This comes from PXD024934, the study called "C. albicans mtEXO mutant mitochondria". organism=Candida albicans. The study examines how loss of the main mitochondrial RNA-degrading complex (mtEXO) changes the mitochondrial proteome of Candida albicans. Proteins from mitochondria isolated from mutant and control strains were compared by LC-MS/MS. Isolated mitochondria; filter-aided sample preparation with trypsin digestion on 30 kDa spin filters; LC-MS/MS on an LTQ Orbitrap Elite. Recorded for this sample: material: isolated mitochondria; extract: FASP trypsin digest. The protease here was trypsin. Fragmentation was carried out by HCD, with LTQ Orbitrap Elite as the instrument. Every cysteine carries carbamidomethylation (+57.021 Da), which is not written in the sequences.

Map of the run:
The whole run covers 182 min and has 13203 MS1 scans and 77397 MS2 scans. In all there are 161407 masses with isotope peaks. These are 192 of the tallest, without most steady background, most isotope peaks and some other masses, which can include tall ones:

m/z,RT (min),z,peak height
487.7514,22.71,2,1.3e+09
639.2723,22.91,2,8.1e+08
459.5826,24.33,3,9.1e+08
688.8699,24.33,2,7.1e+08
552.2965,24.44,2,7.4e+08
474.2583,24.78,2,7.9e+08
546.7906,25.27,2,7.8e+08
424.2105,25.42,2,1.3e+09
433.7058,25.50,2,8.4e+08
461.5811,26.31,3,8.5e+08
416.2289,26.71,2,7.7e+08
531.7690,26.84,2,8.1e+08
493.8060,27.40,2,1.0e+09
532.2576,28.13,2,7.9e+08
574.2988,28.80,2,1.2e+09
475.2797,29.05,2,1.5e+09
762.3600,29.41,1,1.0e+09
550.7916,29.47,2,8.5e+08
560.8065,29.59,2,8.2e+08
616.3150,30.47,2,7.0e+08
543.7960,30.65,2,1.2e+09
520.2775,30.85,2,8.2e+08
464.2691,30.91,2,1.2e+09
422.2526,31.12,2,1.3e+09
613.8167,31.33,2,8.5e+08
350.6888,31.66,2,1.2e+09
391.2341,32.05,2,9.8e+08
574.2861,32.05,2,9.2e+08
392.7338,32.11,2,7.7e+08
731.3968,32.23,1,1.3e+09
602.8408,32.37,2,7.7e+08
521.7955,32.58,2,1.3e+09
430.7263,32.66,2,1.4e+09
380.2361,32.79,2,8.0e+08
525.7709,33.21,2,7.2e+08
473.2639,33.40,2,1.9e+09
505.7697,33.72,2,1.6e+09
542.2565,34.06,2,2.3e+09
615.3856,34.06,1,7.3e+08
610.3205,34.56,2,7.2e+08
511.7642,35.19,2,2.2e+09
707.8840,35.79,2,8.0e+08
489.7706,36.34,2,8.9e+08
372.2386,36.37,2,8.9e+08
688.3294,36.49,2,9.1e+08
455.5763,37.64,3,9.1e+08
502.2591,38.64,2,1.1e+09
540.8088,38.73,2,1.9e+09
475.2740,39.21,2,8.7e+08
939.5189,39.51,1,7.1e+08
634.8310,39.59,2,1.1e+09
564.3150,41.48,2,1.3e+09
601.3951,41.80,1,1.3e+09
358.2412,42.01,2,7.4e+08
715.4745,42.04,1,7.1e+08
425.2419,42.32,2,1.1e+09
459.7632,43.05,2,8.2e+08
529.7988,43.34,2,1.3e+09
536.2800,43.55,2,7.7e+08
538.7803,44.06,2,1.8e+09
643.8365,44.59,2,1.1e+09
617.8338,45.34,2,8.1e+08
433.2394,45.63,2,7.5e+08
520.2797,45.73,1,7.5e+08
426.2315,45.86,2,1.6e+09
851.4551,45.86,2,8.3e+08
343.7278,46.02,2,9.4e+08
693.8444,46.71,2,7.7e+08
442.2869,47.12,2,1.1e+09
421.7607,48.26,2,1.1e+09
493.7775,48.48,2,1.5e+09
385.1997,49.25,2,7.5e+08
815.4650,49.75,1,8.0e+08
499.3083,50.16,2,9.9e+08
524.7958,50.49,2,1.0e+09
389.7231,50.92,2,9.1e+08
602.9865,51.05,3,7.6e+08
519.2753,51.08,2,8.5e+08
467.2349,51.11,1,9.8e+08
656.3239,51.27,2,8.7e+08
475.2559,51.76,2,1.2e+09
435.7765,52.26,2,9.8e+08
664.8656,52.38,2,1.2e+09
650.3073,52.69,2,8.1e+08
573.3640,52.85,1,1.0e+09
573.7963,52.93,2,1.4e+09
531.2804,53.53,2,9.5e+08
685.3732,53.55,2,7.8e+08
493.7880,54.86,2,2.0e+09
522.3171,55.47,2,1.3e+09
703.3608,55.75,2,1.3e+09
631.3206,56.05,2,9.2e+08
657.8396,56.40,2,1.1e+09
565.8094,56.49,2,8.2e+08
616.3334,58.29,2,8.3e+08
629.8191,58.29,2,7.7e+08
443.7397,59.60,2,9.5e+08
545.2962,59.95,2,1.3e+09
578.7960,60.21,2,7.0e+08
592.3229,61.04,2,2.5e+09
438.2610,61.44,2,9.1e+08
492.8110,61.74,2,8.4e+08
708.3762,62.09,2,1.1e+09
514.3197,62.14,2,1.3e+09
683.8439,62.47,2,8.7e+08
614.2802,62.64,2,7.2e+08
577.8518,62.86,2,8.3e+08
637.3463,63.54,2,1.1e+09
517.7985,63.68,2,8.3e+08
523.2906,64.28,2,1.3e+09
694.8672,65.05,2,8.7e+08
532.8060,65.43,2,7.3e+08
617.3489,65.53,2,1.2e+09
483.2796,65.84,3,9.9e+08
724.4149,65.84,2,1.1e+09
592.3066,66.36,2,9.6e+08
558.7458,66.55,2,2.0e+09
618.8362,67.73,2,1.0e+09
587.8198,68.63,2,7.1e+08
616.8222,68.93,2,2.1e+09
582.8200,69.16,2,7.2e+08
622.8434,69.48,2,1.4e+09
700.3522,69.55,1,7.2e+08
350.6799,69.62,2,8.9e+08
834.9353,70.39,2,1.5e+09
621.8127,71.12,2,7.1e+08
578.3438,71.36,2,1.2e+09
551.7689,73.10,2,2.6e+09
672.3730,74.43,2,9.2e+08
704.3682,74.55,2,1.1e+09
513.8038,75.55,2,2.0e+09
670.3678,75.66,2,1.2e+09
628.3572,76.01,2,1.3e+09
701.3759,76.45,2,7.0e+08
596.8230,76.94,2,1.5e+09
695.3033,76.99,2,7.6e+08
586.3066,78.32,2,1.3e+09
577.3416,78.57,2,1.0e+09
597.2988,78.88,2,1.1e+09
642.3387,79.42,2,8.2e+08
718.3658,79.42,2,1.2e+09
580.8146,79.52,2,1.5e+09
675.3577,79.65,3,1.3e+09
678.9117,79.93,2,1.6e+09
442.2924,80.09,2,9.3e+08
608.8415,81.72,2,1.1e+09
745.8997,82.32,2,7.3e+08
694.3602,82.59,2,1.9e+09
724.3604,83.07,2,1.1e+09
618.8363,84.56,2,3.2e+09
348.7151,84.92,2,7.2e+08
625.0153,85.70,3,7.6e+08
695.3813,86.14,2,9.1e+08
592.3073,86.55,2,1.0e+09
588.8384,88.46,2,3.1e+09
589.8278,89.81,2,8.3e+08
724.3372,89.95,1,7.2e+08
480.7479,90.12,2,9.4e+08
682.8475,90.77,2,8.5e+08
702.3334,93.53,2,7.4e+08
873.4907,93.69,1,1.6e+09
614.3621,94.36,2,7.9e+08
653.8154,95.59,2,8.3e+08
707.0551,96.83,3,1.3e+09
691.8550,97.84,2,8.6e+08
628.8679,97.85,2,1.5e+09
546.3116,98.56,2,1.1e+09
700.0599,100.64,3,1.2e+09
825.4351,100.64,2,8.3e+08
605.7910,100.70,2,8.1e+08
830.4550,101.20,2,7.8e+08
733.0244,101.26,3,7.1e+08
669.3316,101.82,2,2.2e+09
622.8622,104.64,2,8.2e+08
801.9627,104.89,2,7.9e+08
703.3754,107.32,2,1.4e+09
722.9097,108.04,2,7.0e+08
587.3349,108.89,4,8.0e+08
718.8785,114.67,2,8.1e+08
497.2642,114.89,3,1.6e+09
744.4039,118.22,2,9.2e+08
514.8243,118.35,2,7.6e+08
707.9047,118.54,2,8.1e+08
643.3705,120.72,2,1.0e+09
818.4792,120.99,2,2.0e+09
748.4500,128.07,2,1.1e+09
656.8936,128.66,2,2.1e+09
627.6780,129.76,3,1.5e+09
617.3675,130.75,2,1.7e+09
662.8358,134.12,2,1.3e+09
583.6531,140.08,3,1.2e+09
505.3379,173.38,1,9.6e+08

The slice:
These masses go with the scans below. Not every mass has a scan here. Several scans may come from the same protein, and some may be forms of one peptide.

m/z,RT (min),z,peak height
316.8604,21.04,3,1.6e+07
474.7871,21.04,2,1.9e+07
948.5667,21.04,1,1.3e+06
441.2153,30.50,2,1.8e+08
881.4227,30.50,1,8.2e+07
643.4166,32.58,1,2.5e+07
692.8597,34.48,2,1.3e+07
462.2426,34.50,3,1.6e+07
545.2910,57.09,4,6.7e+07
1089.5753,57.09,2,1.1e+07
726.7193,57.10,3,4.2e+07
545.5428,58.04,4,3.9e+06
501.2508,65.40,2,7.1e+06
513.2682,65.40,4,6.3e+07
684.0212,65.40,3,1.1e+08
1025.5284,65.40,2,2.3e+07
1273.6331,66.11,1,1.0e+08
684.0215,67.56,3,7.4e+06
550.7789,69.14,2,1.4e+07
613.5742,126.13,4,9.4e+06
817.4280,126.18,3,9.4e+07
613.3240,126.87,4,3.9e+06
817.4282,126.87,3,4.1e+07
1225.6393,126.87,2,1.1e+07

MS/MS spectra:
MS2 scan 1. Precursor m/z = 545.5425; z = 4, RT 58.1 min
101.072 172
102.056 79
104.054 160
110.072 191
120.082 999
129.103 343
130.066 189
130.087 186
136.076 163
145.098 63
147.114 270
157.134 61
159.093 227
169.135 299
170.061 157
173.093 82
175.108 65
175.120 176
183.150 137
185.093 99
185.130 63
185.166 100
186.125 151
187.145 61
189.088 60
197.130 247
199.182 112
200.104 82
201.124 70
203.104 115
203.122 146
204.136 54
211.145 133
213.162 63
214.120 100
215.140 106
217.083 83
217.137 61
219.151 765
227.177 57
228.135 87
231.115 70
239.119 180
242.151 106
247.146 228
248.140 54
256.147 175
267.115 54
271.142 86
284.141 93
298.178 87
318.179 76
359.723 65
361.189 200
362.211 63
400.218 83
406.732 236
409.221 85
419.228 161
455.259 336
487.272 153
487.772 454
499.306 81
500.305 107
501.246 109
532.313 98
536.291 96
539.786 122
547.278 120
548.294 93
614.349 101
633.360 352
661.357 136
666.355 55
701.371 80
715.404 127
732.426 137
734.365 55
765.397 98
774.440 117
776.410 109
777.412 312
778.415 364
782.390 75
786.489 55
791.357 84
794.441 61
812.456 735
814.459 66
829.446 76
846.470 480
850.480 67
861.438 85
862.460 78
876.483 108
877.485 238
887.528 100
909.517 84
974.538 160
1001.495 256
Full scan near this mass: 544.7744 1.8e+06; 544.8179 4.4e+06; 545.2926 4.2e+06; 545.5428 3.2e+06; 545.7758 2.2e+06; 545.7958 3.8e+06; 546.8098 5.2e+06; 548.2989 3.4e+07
Best match: no reliable match

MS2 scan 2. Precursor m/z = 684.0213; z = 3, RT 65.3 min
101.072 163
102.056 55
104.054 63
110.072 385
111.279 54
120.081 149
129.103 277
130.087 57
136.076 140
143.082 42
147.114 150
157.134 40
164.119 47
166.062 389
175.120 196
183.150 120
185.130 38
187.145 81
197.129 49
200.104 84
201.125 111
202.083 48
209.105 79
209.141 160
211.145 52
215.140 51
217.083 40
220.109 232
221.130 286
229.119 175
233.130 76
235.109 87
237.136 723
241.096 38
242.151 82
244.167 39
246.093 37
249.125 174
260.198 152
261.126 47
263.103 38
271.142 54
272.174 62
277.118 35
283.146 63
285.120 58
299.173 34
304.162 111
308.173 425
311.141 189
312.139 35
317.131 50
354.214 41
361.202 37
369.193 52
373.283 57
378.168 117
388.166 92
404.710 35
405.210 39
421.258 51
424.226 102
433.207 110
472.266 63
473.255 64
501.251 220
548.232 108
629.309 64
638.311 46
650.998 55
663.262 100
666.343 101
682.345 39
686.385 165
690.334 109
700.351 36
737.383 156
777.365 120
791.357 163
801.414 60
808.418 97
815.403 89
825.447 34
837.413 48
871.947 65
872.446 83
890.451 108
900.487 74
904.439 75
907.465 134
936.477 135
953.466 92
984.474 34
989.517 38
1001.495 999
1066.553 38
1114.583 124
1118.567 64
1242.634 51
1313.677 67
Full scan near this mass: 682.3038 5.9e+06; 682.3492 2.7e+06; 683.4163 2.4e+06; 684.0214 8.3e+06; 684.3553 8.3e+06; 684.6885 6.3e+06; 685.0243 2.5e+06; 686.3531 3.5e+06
Best match: VHALGGMAAQIPIKDDEER
Certainty: almost certain, 99%
What each peak is:
m/z 1001.495: y8
m/z 237.136: b2
m/z 308.173: b3
m/z 110.072: imm H
m/z 501.251: y8^2
m/z 175.120: y1
m/z 101.072: imm Q
m/z 791.357: y6
m/z 209.141: a2
m/z 737.383: b8
m/z 936.477: b10
m/z 907.465: y17^2
m/z 1114.583: y9
m/z 183.150: int IP-CO
m/z 304.162: y2
m/z 433.207: y3
m/z 548.232: y4
m/z 666.343: b7
m/z 663.262: y5
m/z 808.418: b9
m/z 815.403: y15^2
m/z 200.104: int AQ
m/z 872.446: y16^2 isotope
m/z 242.151: int QI
m/z 209.105: int HA
m/z 904.439: y7
m/z 1313.677: y11
m/z 871.947: y16^2
m/z 104.054: imm M
m/z 102.056: imm E
m/z 650.998: y18^3
m/z 271.142: int AAQ
m/z 369.193: b8^2
m/z 211.145: int IP
m/z 421.258: b4
m/z 1242.634: y10
m/z 317.131: int GGMA
m/z 143.082: int AA
m/z 157.134: int AL-CO
m/z 185.130: int AL
m/z 246.093: int GGM
m/z 404.710: b9^2
m/z 299.173: int ALGG
m/z 984.474: y8-NH3

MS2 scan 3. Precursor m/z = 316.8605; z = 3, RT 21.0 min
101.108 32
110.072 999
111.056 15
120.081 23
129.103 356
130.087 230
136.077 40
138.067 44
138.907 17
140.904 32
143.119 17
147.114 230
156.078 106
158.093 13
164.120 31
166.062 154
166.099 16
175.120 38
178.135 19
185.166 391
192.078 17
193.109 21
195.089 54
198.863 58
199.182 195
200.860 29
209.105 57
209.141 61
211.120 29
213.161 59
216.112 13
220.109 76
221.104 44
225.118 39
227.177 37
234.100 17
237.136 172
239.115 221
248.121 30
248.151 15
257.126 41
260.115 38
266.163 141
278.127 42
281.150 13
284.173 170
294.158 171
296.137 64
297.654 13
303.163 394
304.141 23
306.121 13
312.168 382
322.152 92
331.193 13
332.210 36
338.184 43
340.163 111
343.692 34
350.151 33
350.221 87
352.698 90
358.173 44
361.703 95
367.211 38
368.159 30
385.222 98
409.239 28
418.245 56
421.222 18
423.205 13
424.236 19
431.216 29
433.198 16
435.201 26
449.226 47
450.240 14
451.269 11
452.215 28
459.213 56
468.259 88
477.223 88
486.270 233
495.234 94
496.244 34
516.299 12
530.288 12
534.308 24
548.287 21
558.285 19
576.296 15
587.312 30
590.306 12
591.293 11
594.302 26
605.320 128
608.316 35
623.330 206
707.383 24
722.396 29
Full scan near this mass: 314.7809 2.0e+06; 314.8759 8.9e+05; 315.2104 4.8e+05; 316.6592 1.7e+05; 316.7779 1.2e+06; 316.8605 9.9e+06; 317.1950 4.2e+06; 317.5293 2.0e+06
Best match: LLVHTTHK
Certainty: almost certain, 99%
What each peak is:
m/z 110.072: imm H
m/z 303.163: y5-H2O^2
m/z 185.166: int LV-CO
m/z 312.168: y5^2
m/z 129.103: y1-H2O
m/z 486.270: y4
m/z 147.114: y1
m/z 130.087: y1-NH3
m/z 239.115: int HT
m/z 623.330: y5
m/z 199.182: a2
m/z 237.136: int VH
m/z 284.173: y2
m/z 266.163: y2-H2O
m/z 605.320: y5-H2O
m/z 340.163: int HTT
m/z 385.222: y3
m/z 361.703: y6^2
m/z 322.152: int HTT-H2O
m/z 352.698: y6-H2O^2
m/z 468.259: y4-H2O
m/z 477.223: int HTTH
m/z 350.221: int LVH
m/z 209.141: int VH-CO
m/z 213.161: int LV
m/z 418.245: y7^2
m/z 221.104: int HT-H2O
m/z 338.184: int VHT
m/z 367.211: y3-H2O
m/z 227.177: b2
m/z 101.108: imm K
m/z 211.120: int HT-CO
m/z 722.396: y6
m/z 409.239: y7-H2O^2
m/z 451.269: int LVHT

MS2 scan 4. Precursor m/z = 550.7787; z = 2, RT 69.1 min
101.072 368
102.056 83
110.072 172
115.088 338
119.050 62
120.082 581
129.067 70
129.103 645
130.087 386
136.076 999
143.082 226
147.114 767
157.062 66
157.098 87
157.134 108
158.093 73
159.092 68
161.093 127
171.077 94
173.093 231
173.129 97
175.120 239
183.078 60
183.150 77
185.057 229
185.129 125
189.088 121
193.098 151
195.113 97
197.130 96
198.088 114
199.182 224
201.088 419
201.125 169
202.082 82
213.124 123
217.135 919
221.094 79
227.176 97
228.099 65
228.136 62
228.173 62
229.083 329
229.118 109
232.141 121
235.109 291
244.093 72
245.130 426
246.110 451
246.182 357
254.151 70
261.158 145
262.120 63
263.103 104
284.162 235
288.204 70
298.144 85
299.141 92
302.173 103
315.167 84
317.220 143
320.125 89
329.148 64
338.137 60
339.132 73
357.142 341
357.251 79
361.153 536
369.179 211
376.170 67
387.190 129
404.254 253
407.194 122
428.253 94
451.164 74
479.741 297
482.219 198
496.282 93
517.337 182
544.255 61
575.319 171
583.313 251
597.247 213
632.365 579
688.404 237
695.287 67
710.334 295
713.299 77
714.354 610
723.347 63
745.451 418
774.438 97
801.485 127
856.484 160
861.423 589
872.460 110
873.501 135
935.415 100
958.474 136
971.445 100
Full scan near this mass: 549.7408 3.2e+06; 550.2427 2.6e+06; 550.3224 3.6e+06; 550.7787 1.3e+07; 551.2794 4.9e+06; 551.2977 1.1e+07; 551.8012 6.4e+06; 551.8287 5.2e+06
Best match: AAPFMSSYVK
Certainty: almost certain, 99%
What each peak is:
m/z 136.076: imm Y
m/z 147.114: y1
m/z 129.103: y1-H2O
m/z 714.354: y6
m/z 861.423: y7
m/z 120.082: imm F
m/z 130.087: y1-NH3
m/z 246.182: y2
m/z 115.088: a2
m/z 479.741: y8^2
m/z 583.313: y5
m/z 143.082: b2
m/z 958.474: y8
m/z 496.282: y4
m/z 320.125: int SSY-H2O
m/z 713.299: int PFMSSY
m/z 376.170: int PFM
m/z 228.173: y2-H2O
m/z 338.137: int SSY

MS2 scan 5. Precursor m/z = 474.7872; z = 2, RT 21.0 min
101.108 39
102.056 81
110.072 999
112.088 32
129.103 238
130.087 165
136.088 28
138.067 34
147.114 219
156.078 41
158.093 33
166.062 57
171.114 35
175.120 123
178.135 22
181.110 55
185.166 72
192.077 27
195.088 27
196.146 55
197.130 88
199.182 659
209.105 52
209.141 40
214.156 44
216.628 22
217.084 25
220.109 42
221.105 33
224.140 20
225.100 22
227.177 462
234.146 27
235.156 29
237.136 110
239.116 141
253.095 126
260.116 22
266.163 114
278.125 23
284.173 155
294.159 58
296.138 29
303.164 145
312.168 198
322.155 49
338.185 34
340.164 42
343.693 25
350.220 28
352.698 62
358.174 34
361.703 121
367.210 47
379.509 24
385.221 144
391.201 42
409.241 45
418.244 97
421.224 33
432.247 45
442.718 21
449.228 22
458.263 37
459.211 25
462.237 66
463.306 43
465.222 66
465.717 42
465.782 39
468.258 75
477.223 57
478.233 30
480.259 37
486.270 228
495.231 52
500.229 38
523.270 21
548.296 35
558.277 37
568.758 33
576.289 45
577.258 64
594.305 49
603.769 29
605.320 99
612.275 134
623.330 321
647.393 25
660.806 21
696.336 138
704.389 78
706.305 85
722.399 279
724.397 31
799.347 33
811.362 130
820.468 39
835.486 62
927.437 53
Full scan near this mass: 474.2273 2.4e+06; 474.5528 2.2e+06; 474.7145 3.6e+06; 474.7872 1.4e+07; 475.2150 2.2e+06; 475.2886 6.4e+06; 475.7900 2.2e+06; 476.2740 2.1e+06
The same neutral mass as scan 3, in a different charge state and at about the same time. Recurring here: that scan's y2, y3, y4, y5, y5^2, y6, y6^2 and y7^2.
Best match: LLVHTTHK
Certainty: almost certain, 99%
What each peak is:
m/z 110.072: imm H
m/z 199.182: a2
m/z 227.177: b2
m/z 623.330: y5
m/z 722.399: y6
m/z 129.103: y1-H2O
m/z 486.270: y4
m/z 147.114: y1
m/z 312.168: y5^2
m/z 130.087: y1-NH3
m/z 284.173: y2
m/z 303.164: y5-H2O^2
m/z 385.221: y3
m/z 239.116: int HT
m/z 361.703: y6^2
m/z 266.163: y2-H2O
m/z 237.136: int VH
m/z 605.320: y5-H2O
m/z 418.244: y7^2
m/z 704.389: y6-H2O
m/z 468.258: y4-H2O
m/z 835.486: y7
m/z 352.698: y6-H2O^2
m/z 477.223: int HTTH
m/z 322.155: int HTT-H2O
m/z 367.210: y3-H2O
m/z 409.241: y7-H2O^2
m/z 463.306: b4
m/z 340.164: int HTT
m/z 209.141: int VH-CO
m/z 465.782: p-H2O^2
m/z 101.108: imm K
m/z 338.185: int VHT
m/z 221.105: int HT-H2O
m/z 350.220: int LVH
m/z 647.393: b6-H2O

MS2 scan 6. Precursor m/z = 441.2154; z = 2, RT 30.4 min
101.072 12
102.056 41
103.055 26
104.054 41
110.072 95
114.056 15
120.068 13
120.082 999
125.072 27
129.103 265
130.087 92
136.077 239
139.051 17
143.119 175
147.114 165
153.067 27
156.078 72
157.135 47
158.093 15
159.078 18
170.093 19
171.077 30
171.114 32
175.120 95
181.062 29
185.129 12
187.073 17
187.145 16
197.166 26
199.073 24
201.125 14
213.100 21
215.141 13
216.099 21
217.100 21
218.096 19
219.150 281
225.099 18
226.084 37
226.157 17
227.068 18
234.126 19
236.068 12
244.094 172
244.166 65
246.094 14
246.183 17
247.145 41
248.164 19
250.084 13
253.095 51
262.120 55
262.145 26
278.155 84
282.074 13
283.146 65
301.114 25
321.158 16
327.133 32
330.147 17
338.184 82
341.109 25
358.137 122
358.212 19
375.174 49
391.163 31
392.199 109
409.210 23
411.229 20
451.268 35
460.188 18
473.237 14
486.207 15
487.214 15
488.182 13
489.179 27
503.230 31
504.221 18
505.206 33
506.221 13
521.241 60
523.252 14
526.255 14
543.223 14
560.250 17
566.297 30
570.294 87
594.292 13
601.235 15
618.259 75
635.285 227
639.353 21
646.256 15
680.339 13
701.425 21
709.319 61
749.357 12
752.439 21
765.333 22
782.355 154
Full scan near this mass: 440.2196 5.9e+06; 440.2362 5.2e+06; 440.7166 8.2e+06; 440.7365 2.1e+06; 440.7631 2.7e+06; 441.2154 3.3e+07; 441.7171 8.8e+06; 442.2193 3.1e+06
Best match: VFNENMK
Certainty: almost certain, 99%
What each peak is:
m/z 120.082: imm F
m/z 219.150: a2
m/z 129.103: y1-H2O
m/z 635.285: y5
m/z 244.094: int NE
m/z 147.114: y1
m/z 782.355: y6
m/z 358.137: int NEN
m/z 392.199: y3
m/z 130.087: y1-NH3
m/z 278.155: y2
m/z 618.259: y5-NH3
m/z 521.241: y4
m/z 262.120: int FN
m/z 375.174: y3-NH3
m/z 102.056: imm E
m/z 247.145: b2
m/z 104.054: imm M
m/z 226.084: int NE-H2O
m/z 505.206: int FNEN
m/z 391.163: int FNE
m/z 503.230: y4-H2O
m/z 489.179: int NENM
m/z 765.333: y6-NH3
m/z 216.099: int NE-CO
m/z 218.096: int NM-CO
m/z 234.126: int FN-CO
m/z 246.094: int NM

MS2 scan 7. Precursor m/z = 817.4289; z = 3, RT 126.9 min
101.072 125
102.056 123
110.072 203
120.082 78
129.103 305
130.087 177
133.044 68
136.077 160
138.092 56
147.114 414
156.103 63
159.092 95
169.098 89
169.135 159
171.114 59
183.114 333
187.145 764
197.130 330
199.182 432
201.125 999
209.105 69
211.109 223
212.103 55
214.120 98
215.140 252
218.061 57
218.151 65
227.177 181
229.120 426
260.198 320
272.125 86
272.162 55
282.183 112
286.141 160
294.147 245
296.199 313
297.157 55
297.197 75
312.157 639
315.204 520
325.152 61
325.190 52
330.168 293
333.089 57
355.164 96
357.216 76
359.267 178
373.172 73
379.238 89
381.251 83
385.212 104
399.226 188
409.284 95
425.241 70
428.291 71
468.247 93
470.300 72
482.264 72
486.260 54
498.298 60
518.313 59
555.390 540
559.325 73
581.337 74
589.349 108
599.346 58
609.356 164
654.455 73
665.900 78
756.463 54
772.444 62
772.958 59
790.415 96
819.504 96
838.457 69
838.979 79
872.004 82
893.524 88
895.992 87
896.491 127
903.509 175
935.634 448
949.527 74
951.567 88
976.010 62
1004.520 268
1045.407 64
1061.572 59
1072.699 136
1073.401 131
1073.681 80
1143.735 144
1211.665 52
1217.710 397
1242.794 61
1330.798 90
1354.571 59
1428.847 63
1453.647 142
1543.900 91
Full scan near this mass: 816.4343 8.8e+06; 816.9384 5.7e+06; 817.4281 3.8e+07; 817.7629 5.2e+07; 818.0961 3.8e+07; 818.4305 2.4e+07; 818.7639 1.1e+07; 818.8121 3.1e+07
Best match: EVTLGCDSCWVAHPALVPVVLK
Certainty: almost certain, 99%
What each peak is:
m/z 201.125: a2
m/z 312.157: b3-H2O
m/z 555.390: y5
m/z 935.634: y9
m/z 229.120: b2
m/z 147.114: y1
m/z 260.198: y2
m/z 296.199: int VPV
m/z 129.103: y1-H2O
m/z 330.168: b3
m/z 1004.520: y18^2
m/z 211.109: b2-H2O
m/z 110.072: imm H
m/z 359.267: y3
m/z 130.087: y1-NH3
m/z 1143.735: y11
m/z 1072.699: y10
m/z 896.491: y16^2 isotope
m/z 102.056: a1
m/z 282.183: int PAL
m/z 409.284: int LVPV
m/z 159.092: imm W
m/z 895.992: y16^2
m/z 381.251: int PALV
m/z 654.455: y6
m/z 482.264: b5-H2O
m/z 425.241: b4-H2O
m/z 133.044: imm C(cam)
m/z 976.010: y17^2
m/z 1242.794: y12
m/z 333.089: int GCD
m/z 272.162: int TLG

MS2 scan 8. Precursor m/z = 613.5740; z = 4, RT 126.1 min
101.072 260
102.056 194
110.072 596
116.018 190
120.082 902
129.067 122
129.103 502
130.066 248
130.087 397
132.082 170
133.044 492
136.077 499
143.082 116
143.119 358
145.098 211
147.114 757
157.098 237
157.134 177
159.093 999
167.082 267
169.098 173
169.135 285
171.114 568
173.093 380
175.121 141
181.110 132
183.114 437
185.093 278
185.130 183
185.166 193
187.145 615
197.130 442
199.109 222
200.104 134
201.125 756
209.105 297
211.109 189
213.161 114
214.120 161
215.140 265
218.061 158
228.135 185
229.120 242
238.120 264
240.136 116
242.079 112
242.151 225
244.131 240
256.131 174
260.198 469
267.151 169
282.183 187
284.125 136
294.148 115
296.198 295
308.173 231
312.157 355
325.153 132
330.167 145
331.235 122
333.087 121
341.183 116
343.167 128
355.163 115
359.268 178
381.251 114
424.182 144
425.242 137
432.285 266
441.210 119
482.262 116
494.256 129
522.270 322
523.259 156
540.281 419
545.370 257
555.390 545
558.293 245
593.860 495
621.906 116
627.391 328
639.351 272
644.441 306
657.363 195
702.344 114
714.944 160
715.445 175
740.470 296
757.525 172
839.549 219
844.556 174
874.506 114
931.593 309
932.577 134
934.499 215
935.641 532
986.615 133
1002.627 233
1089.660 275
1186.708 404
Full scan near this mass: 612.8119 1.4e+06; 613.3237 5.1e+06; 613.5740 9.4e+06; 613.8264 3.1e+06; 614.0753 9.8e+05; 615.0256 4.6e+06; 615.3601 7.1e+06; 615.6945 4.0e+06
Best match: EVTLGCDSCWVAHPALVPVVLK with an M+1 precursor
Certainty: highly likely, 90%
What each peak is:
m/z 159.093: imm W
m/z 147.114: y1
m/z 201.125: a2
m/z 110.072: imm H
m/z 555.390: y5
m/z 935.641: y9
m/z 129.103: y1-H2O
m/z 133.044: imm C(cam)
m/z 260.198: y2
m/z 130.087: y1-NH3
m/z 312.157: b3-H2O
m/z 296.198: int VPV
m/z 229.120: b2
m/z 308.173: int VAH
m/z 102.056: a1
m/z 211.109: b2-H2O
m/z 282.183: int PAL
m/z 359.268: y3
m/z 715.445: y13^2 isotope
m/z 714.944: y13^2
m/z 330.167: b3
m/z 425.242: b4-H2O
m/z 494.256: int WVAH
m/z 333.087: int GCD
m/z 621.906: y12^2
m/z 482.262: b5-H2O
m/z 381.251: int PALV

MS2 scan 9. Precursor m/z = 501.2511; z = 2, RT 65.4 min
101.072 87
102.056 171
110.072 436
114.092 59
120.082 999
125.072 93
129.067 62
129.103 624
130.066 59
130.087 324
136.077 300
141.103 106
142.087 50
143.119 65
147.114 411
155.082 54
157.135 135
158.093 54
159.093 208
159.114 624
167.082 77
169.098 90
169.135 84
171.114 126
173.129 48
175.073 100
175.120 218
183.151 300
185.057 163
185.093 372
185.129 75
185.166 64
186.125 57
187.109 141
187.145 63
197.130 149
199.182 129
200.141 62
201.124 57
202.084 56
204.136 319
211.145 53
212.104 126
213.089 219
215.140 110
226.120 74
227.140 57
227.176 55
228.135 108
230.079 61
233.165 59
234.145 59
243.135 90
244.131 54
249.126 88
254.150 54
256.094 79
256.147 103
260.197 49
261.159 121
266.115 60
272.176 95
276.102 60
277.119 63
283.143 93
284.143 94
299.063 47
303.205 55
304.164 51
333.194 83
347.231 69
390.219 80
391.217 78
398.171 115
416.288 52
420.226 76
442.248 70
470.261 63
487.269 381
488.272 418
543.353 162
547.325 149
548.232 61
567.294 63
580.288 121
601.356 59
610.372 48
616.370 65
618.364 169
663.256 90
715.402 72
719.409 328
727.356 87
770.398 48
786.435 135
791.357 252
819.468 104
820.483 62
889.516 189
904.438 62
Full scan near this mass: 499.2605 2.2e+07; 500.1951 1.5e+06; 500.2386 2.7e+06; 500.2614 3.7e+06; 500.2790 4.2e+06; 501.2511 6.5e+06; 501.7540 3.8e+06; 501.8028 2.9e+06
Compared with scan 2, the neutral mass is about 1048.55 Da lighter. The two peak together, so the shorter may have broken off the longer in the ion source. Shared peaks include scan 2's y1, y2, y4, y5, y6 and y7.
Best match: PIKDDEER
Certainty: highly likely, 85%
What each peak is:
m/z 183.151: a2
m/z 791.357: y6
m/z 175.120: y1
m/z 102.056: imm E
m/z 663.256: y5
m/z 904.438: y7
m/z 548.232: y4
m/z 158.093: y1-NH3
m/z 211.145: b2
m/z 304.164: y2

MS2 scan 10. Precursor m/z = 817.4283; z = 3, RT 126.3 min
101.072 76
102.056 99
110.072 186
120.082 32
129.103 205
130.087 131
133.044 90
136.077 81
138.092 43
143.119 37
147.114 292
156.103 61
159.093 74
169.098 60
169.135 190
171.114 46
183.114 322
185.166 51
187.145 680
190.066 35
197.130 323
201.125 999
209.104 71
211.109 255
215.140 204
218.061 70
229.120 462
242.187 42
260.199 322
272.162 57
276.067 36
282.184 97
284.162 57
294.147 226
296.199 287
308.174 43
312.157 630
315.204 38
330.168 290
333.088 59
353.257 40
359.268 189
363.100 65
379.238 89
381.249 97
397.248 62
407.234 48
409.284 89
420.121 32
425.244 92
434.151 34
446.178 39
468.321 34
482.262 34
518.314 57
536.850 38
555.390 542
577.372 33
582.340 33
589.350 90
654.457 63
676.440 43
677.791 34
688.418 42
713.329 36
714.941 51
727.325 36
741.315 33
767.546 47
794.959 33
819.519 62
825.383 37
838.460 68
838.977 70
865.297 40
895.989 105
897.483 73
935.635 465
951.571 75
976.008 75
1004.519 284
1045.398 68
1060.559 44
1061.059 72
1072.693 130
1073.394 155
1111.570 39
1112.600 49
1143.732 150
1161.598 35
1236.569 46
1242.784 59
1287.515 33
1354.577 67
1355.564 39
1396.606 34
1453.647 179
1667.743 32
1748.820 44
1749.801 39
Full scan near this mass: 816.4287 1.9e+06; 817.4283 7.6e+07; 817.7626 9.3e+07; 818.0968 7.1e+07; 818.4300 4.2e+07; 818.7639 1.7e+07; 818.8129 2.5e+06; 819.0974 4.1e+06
The same precursor as scan 7. Shared peaks include that scan's y5, y6, y9, y10, y11, y16^2, y17^2 and y18^2.
Best match: EVTLGCDSCWVAHPALVPVVLK
Certainty: almost certain, 99%
What each peak is:
m/z 201.125: a2
m/z 187.145: int TL-CO
m/z 312.157: b3-H2O
m/z 555.390: y5
m/z 935.635: y9
m/z 229.120: b2
m/z 197.130: int VP
m/z 260.199: y2
m/z 147.114: y1
m/z 330.168: b3
m/z 296.199: int VPV
m/z 1004.519: y18^2
m/z 211.109: b2-H2O
m/z 129.103: y1-H2O
m/z 215.140: int TL
m/z 169.135: int VP-CO
m/z 359.268: y3
m/z 110.072: imm H
m/z 1143.732: y11
m/z 130.087: y1-NH3
m/z 1072.693: y10
m/z 895.989: y16^2
m/z 102.056: a1
m/z 282.184: int PAL
m/z 381.249: int PALV
m/z 425.244: b4-H2O
m/z 133.044: imm C(cam)
m/z 409.284: int LVPV
m/z 976.008: y17^2
m/z 159.093: imm W
m/z 1061.059: y19^2
m/z 209.104: int AH
m/z 218.061: int GC
m/z 363.100: int CDS
m/z 654.457: y6
m/z 169.098: int PA
m/z 333.088: int GCD
m/z 272.162: int TLG
m/z 714.941: y13^2
m/z 767.546: y7
m/z 171.114: int LG
m/z 308.174: int VAH
m/z 242.187: y2-H2O
m/z 536.850: y10^2
m/z 143.119: int LG-CO
m/z 276.067: int CD
m/z 190.066: int GC-CO
m/z 482.262: b5-H2O
m/z 468.321: y9^2
m/z 434.151: int SCW
m/z 794.959: y14^2
m/z 577.372: int PALVPV
m/z 420.121: int GCDS

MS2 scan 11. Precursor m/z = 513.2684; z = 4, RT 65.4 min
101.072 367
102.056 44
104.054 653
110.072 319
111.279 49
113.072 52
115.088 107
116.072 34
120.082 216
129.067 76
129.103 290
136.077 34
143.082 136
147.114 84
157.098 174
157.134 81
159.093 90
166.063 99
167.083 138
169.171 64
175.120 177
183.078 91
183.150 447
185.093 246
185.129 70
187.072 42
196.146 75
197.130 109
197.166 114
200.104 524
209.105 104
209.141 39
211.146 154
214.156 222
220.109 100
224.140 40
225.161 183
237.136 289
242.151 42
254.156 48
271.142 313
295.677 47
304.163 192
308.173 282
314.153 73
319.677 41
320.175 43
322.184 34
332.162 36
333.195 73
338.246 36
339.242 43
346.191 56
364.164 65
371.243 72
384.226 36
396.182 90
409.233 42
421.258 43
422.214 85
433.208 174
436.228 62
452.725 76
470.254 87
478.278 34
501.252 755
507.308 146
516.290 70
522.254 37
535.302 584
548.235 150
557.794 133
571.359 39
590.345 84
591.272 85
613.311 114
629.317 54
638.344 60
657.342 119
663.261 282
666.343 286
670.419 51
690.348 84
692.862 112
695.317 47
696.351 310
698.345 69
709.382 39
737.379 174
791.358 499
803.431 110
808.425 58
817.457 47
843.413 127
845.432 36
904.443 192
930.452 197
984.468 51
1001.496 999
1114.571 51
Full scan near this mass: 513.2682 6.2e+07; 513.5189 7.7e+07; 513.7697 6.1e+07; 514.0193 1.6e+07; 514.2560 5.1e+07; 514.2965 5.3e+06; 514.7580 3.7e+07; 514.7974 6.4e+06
The same neutral mass as scan 2, in a different charge state and at about the same time. Shared peaks include scan 2's y3, y4, y5, y6, y7, y8, y8^2 and y9.
Best match: VHALGGMAAQIPIKDDEER
Certainty: almost certain, 99%
What each peak is:
m/z 1001.496: y8
m/z 501.252: y8^2
m/z 104.054: imm M
m/z 535.302: b6
m/z 200.104: int AQ
m/z 791.358: y6
m/z 183.150: int IP-CO
m/z 101.072: imm Q
m/z 110.072: imm H
m/z 271.142: int AAQ
m/z 237.136: b2
m/z 666.343: b7
m/z 308.173: b3
m/z 663.261: y5
m/z 214.156: int QI-CO
m/z 304.163: y2
m/z 904.443: y7
m/z 175.120: y1
m/z 433.208: y3
m/z 737.379: b8
m/z 211.146: int IP
m/z 548.235: y4
m/z 507.308: a6
m/z 143.082: int AA
m/z 557.794: y9^2
m/z 657.342: y11^2
m/z 613.311: y10-NH3^2
m/z 692.862: y12^2
m/z 115.088: int AA-CO
m/z 209.105: int HA
m/z 396.182: y6^2
m/z 157.134: int AL-CO
m/z 452.725: y7^2
m/z 185.129: int AL
m/z 698.345: int PIKDDE
m/z 638.344: a7
m/z 808.425: b9
m/z 984.468: y8-NH3
m/z 1114.571: y9
m/z 102.056: imm E
m/z 339.242: int PIK
m/z 421.258: b4
m/z 242.151: int QI
m/z 709.382: a8
m/z 209.141: a2
m/z 384.226: int AAQI
m/z 478.278: b5

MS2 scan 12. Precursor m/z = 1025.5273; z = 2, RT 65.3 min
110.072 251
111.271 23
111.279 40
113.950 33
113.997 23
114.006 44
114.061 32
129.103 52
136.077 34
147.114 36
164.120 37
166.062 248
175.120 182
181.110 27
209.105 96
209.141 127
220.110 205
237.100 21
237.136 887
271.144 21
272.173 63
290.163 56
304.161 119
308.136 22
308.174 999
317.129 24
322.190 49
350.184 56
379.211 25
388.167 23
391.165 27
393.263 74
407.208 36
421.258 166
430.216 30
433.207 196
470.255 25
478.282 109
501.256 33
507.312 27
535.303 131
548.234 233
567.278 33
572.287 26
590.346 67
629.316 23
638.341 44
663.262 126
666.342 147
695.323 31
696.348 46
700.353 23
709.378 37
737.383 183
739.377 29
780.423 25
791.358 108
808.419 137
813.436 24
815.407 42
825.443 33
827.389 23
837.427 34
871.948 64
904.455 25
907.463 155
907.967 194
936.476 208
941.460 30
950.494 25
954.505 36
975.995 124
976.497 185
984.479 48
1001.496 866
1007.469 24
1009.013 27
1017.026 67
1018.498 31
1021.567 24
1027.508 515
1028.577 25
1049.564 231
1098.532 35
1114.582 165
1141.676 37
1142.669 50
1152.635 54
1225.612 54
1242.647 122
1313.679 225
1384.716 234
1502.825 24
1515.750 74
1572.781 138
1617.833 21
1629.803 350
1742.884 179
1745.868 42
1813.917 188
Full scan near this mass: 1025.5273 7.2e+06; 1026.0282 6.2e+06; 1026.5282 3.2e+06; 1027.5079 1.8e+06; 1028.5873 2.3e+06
Same neutral mass as scan 2, in a different charge state and at about the same time. Shared peaks include that scan's y6, y8, y9, y10, y11, y15^2, y16^2 and y17^2.
Best match: VHALGGMAAQIPIKDDEER
Certainty: almost certain, 99%
What each peak is:
m/z 308.174: b3
m/z 237.136: b2
m/z 1001.496: y8
m/z 1629.803: y15
m/z 110.072: imm H
m/z 1384.716: y12
m/z 548.234: y4
m/z 1049.564: b11
m/z 1313.679: y11
m/z 936.476: b10
m/z 433.207: y3
m/z 907.967: y17^2 isotope
m/z 1813.917: y17
m/z 976.497: y18^2 isotope
m/z 737.383: b8
m/z 175.120: y1
m/z 1742.884: y16
m/z 421.258: b4
m/z 1114.582: y9
m/z 907.463: y17^2
m/z 666.342: b7
m/z 1572.781: y14
m/z 808.419: b9
m/z 535.303: b6
m/z 209.141: a2
m/z 663.262: y5
m/z 975.995: y18^2
m/z 1242.647: y10
m/z 304.161: y2
m/z 478.282: b5
m/z 791.358: y6
m/z 209.105: int HA
m/z 393.263: a4
m/z 1515.750: y13
m/z 871.948: y16^2
m/z 290.163: b3-H2O
m/z 1225.612: y10-NH3
m/z 322.190: int HAL
m/z 984.479: y8-NH3
m/z 815.407: y15^2
m/z 181.110: int HA-CO
m/z 780.423: a9
m/z 379.211: int HALG
m/z 1021.567: a11
m/z 1502.825: b15
m/z 317.129: int GGMA
m/z 271.144: int AAQ

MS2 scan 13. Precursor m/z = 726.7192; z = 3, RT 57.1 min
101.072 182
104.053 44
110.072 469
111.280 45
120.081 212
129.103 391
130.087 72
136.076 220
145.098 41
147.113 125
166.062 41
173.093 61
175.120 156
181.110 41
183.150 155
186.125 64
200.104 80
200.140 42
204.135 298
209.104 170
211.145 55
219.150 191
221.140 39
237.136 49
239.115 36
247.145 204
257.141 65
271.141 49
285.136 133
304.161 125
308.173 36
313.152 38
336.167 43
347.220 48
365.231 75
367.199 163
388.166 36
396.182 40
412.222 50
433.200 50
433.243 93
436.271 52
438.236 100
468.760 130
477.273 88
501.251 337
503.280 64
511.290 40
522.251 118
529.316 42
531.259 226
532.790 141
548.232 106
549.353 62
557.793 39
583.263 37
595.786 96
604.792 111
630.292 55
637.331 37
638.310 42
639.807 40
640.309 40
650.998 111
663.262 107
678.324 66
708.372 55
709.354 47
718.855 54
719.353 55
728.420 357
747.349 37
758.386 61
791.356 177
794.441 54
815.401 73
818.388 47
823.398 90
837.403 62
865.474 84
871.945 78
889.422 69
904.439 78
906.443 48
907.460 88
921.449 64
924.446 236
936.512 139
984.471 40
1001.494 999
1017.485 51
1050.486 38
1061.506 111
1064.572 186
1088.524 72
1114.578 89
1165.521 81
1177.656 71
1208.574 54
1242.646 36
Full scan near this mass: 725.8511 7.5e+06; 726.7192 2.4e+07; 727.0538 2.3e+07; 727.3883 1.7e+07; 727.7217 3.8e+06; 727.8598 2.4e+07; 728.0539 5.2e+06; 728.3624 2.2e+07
Relative to scan 11, this peptide measures about 128.09 Da heavier. The peaks in common include that scan's y5, y6, y6^2, y7, y8, y8^2, y9 and y9^2. Moved by the same mass: scan 11's b2 to 365.231 (b3 here), b3 to 436.271 (b4 here), b4 to 549.353 (b5 here), b7 to 794.441 (b8 here), b8 to 865.474 (b9 here).
Best match: KVHALGGMAAQIPIKDDEER
Certainty: almost certain, 99%
What each peak is:
m/z 1001.494: y8
m/z 110.072: imm H
m/z 501.251: y8^2
m/z 1064.572: b11
m/z 101.072: imm Q
m/z 791.356: y6
m/z 209.104: int HA
m/z 175.120: y1
m/z 532.790: b11^2
m/z 936.512: b10
m/z 468.760: b10^2
m/z 304.161: y2
m/z 650.998: y18^3
m/z 663.262: y5
m/z 548.232: y4
m/z 433.243: b9^2
m/z 1114.578: y9
m/z 907.460: y17^2
m/z 865.474: b9
m/z 200.104: int AQ
m/z 904.439: y7
m/z 871.945: y16^2
m/z 365.231: b3
m/z 815.401: y15^2
m/z 1177.656: b12
m/z 549.353: b5
m/z 758.386: y13^2
m/z 211.145: b2-NH3
m/z 794.441: b8
m/z 436.271: b4
m/z 271.141: int AAQ
m/z 237.136: int VH
m/z 347.220: b3-H2O
m/z 104.053: imm M
m/z 181.110: int HA-CO
m/z 984.471: y8-NH3
m/z 396.182: y6^2
m/z 557.793: y9^2
m/z 308.173: int VHA
m/z 1242.646: y10

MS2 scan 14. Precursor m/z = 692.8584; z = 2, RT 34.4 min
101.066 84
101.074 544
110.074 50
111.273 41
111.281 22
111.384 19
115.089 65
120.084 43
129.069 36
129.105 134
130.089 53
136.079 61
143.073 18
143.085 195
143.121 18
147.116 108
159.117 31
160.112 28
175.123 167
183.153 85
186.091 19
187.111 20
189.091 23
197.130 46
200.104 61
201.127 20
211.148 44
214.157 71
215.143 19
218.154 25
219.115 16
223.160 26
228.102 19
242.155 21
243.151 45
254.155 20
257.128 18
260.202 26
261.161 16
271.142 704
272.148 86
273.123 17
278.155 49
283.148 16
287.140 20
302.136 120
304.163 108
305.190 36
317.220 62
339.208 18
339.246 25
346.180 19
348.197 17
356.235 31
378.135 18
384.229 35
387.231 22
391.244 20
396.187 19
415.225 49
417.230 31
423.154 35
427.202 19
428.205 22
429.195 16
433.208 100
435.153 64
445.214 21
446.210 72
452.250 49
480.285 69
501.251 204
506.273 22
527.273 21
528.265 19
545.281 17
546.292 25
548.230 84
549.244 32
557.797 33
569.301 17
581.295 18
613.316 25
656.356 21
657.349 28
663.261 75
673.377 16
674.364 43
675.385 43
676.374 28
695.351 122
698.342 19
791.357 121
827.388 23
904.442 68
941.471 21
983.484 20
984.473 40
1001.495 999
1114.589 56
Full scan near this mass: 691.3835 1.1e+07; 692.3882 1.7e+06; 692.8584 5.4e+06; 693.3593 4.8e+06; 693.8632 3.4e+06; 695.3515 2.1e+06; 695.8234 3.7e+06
Compared with scan 9, the neutral mass is about 383.21 Da heavier. Recurring here: that scan's y1, y2, y4, y5, y6 and y7.
Best match: AAQIPIKDDEER
Certainty: almost certain, 99%
What each peak is:
m/z 1001.495: y8
m/z 271.142: b3
m/z 501.251: y8^2
m/z 143.085: b2
m/z 175.123: y1
m/z 791.357: y6
m/z 304.163: y2
m/z 433.208: y3
m/z 548.230: y4
m/z 663.261: y5
m/z 904.442: y7
m/z 115.089: a2
m/z 200.104: int AQ
m/z 1114.589: y9
m/z 243.151: a3
m/z 984.473: y8-NH3
m/z 384.229: b4
m/z 557.797: y9^2
m/z 657.349: y11^2
m/z 613.316: y10-NH3^2
m/z 983.484: y8-H2O
m/z 287.140: y2-NH3
m/z 698.342: int PIKDDE
m/z 396.187: y6^2

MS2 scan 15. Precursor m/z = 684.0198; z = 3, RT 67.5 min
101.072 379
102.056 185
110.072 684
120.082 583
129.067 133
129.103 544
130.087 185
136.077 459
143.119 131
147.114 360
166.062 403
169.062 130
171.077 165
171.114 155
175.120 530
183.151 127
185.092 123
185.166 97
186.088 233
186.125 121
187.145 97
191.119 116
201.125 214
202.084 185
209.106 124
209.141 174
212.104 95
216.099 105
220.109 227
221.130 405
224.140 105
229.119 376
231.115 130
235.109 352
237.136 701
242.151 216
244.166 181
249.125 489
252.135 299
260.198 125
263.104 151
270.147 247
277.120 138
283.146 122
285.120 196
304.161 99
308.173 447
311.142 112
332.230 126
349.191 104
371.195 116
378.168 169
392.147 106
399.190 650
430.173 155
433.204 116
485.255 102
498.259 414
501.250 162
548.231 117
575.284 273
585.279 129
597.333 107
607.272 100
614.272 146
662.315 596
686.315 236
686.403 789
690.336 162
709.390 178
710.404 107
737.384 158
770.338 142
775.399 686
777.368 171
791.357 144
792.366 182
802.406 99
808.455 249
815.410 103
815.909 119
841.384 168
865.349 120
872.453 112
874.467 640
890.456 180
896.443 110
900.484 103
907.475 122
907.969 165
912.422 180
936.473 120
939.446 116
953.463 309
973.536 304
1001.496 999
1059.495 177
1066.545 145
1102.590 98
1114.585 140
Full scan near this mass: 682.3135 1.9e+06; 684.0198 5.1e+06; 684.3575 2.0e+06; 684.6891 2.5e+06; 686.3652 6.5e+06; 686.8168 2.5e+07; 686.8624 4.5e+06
Same neutral mass as scan 12, at another charge, but 2 min later. The peaks in common include scan 12's y2, y3, y4, y6, y8, y9, y15^2 and y17^2.
Best match: VHALGGMAAQIPIKDDEER
Certainty: almost certain, 99%
What each peak is:
m/z 1001.496: y8
m/z 237.136: b2
m/z 110.072: imm H
m/z 175.120: y1
m/z 308.173: b3
m/z 101.072: imm Q
m/z 242.151: int ALG
m/z 102.056: imm E
m/z 709.390: a8
m/z 209.141: a2
m/z 907.969: y17^2 isotope
m/z 501.250: y8^2
m/z 737.384: b8
m/z 791.357: y6
m/z 1114.585: y9
m/z 907.475: y17^2
m/z 936.473: b10
m/z 815.909: y15^2 isotope
m/z 548.231: y4
m/z 433.204: y3
m/z 815.410: y15^2
m/z 304.161: y2

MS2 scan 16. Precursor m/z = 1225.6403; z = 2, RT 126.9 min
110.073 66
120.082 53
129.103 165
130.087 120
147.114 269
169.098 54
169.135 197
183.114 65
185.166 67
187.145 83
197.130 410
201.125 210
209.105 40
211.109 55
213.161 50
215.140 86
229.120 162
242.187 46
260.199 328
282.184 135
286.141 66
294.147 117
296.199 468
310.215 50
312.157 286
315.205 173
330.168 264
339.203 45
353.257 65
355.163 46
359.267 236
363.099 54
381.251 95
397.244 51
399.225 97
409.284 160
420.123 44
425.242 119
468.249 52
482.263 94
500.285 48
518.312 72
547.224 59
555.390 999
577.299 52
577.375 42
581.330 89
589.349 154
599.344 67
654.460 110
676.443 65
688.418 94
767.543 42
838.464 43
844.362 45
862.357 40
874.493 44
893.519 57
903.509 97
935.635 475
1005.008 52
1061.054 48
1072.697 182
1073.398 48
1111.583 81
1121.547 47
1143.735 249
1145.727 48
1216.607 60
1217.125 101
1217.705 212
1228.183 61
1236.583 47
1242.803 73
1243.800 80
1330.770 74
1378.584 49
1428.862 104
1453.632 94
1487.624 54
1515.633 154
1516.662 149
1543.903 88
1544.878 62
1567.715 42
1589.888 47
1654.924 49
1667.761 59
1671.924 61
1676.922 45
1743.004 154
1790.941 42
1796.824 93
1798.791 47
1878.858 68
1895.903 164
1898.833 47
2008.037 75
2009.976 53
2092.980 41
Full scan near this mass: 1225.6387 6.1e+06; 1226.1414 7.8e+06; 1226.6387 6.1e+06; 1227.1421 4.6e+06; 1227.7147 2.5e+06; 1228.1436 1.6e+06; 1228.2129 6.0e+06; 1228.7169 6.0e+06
The same neutral mass as scan 7, in a different charge state and at about the same time. Recurring here: that scan's y2, y3, y5, y6, y9, y10, y11 and y12.
Best match: EVTLGCDSCWVAHPALVPVVLK
Certainty: almost certain, 99%
What each peak is:
m/z 555.390: y5
m/z 935.635: y9
m/z 296.199: int VPV
m/z 197.130: int VP
m/z 260.199: y2
m/z 312.157: b3-H2O
m/z 147.114: y1
m/z 330.168: b3
m/z 1143.735: y11
m/z 359.267: y3
m/z 201.125: a2
m/z 169.135: int VP-CO
m/z 1072.697: y10
m/z 129.103: y1-H2O
m/z 1895.903: b17
m/z 229.120: b2
m/z 409.284: int LVPV
m/z 1515.633: b13
m/z 282.184: int PAL
m/z 130.087: y1-NH3
m/z 425.242: b4-H2O
m/z 654.460: y6
m/z 1428.862: y13
m/z 1217.125: p-NH3^2
m/z 381.251: int PALV
m/z 482.263: b5-H2O
m/z 1796.824: b16
m/z 215.140: int TL
m/z 187.145: int TL-CO
m/z 1111.583: y20^2
m/z 1243.800: y12 isotope
m/z 2008.037: y18
m/z 1242.803: y12
m/z 185.166: int LV-CO
m/z 110.073: imm H
m/z 211.109: b2-H2O
m/z 363.099: int CDS
m/z 169.098: int PA
m/z 310.215: int LVP
m/z 213.161: int LV
m/z 1378.584: b12
m/z 1061.054: y19^2
m/z 242.187: y2-H2O
m/z 844.362: b8-H2O
m/z 420.123: int GCDS
m/z 838.464: y15^2
m/z 577.375: int PALVPV
m/z 767.543: y7
m/z 862.357: b8
m/z 209.105: int AH

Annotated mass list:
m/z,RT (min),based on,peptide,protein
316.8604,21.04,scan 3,LLVHTTHK,MLS1
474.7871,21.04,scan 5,LLVHTTHK,MLS1
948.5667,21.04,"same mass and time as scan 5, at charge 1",LLVHTTHK,MLS1
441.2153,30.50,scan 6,VFNENMK,MLS1
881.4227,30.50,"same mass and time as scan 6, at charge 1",VFNENMK,MLS1
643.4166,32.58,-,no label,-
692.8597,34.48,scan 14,AAQIPIKDDEER,MLS1
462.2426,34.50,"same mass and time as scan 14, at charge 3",AAQIPIKDDEER,MLS1
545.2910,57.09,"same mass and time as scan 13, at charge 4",KVHALGGMAAQIPIKDDEER,MLS1
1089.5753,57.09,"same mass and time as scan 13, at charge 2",KVHALGGMAAQIPIKDDEER,MLS1
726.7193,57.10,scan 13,KVHALGGMAAQIPIKDDEER,MLS1
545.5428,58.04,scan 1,no label,-
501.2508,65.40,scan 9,PIKDDEER,MLS1
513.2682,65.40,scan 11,VHALGGMAAQIPIKDDEER,MLS1
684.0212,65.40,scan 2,VHALGGMAAQIPIKDDEER,MLS1
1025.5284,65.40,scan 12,VHALGGMAAQIPIKDDEER,MLS1
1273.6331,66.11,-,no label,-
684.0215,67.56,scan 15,VHALGGMAAQIPIKDDEER,MLS1
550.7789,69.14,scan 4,AAPFMSSYVK,MLS1
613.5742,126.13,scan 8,EVTLGCDSCWVAHPALVPVVLK with an M+1 precursor,MLS1
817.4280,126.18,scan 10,EVTLGCDSCWVAHPALVPVVLK,MLS1
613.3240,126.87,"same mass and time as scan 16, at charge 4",EVTLGCDSCWVAHPALVPVVLK,MLS1
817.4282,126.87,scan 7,EVTLGCDSCWVAHPALVPVVLK,MLS1
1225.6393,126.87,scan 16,EVTLGCDSCWVAHPALVPVVLK,MLS1

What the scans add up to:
- Scans 2, 3, 4, 5, 6, 7, 8, 9, 10, 11, 12, 13, 14, 15 and 16: 8 peptides of Malate synthase (MLS1, Q5APD2). These scans cover residues 312-329, 331-350 and 365-393 of its 551 residues.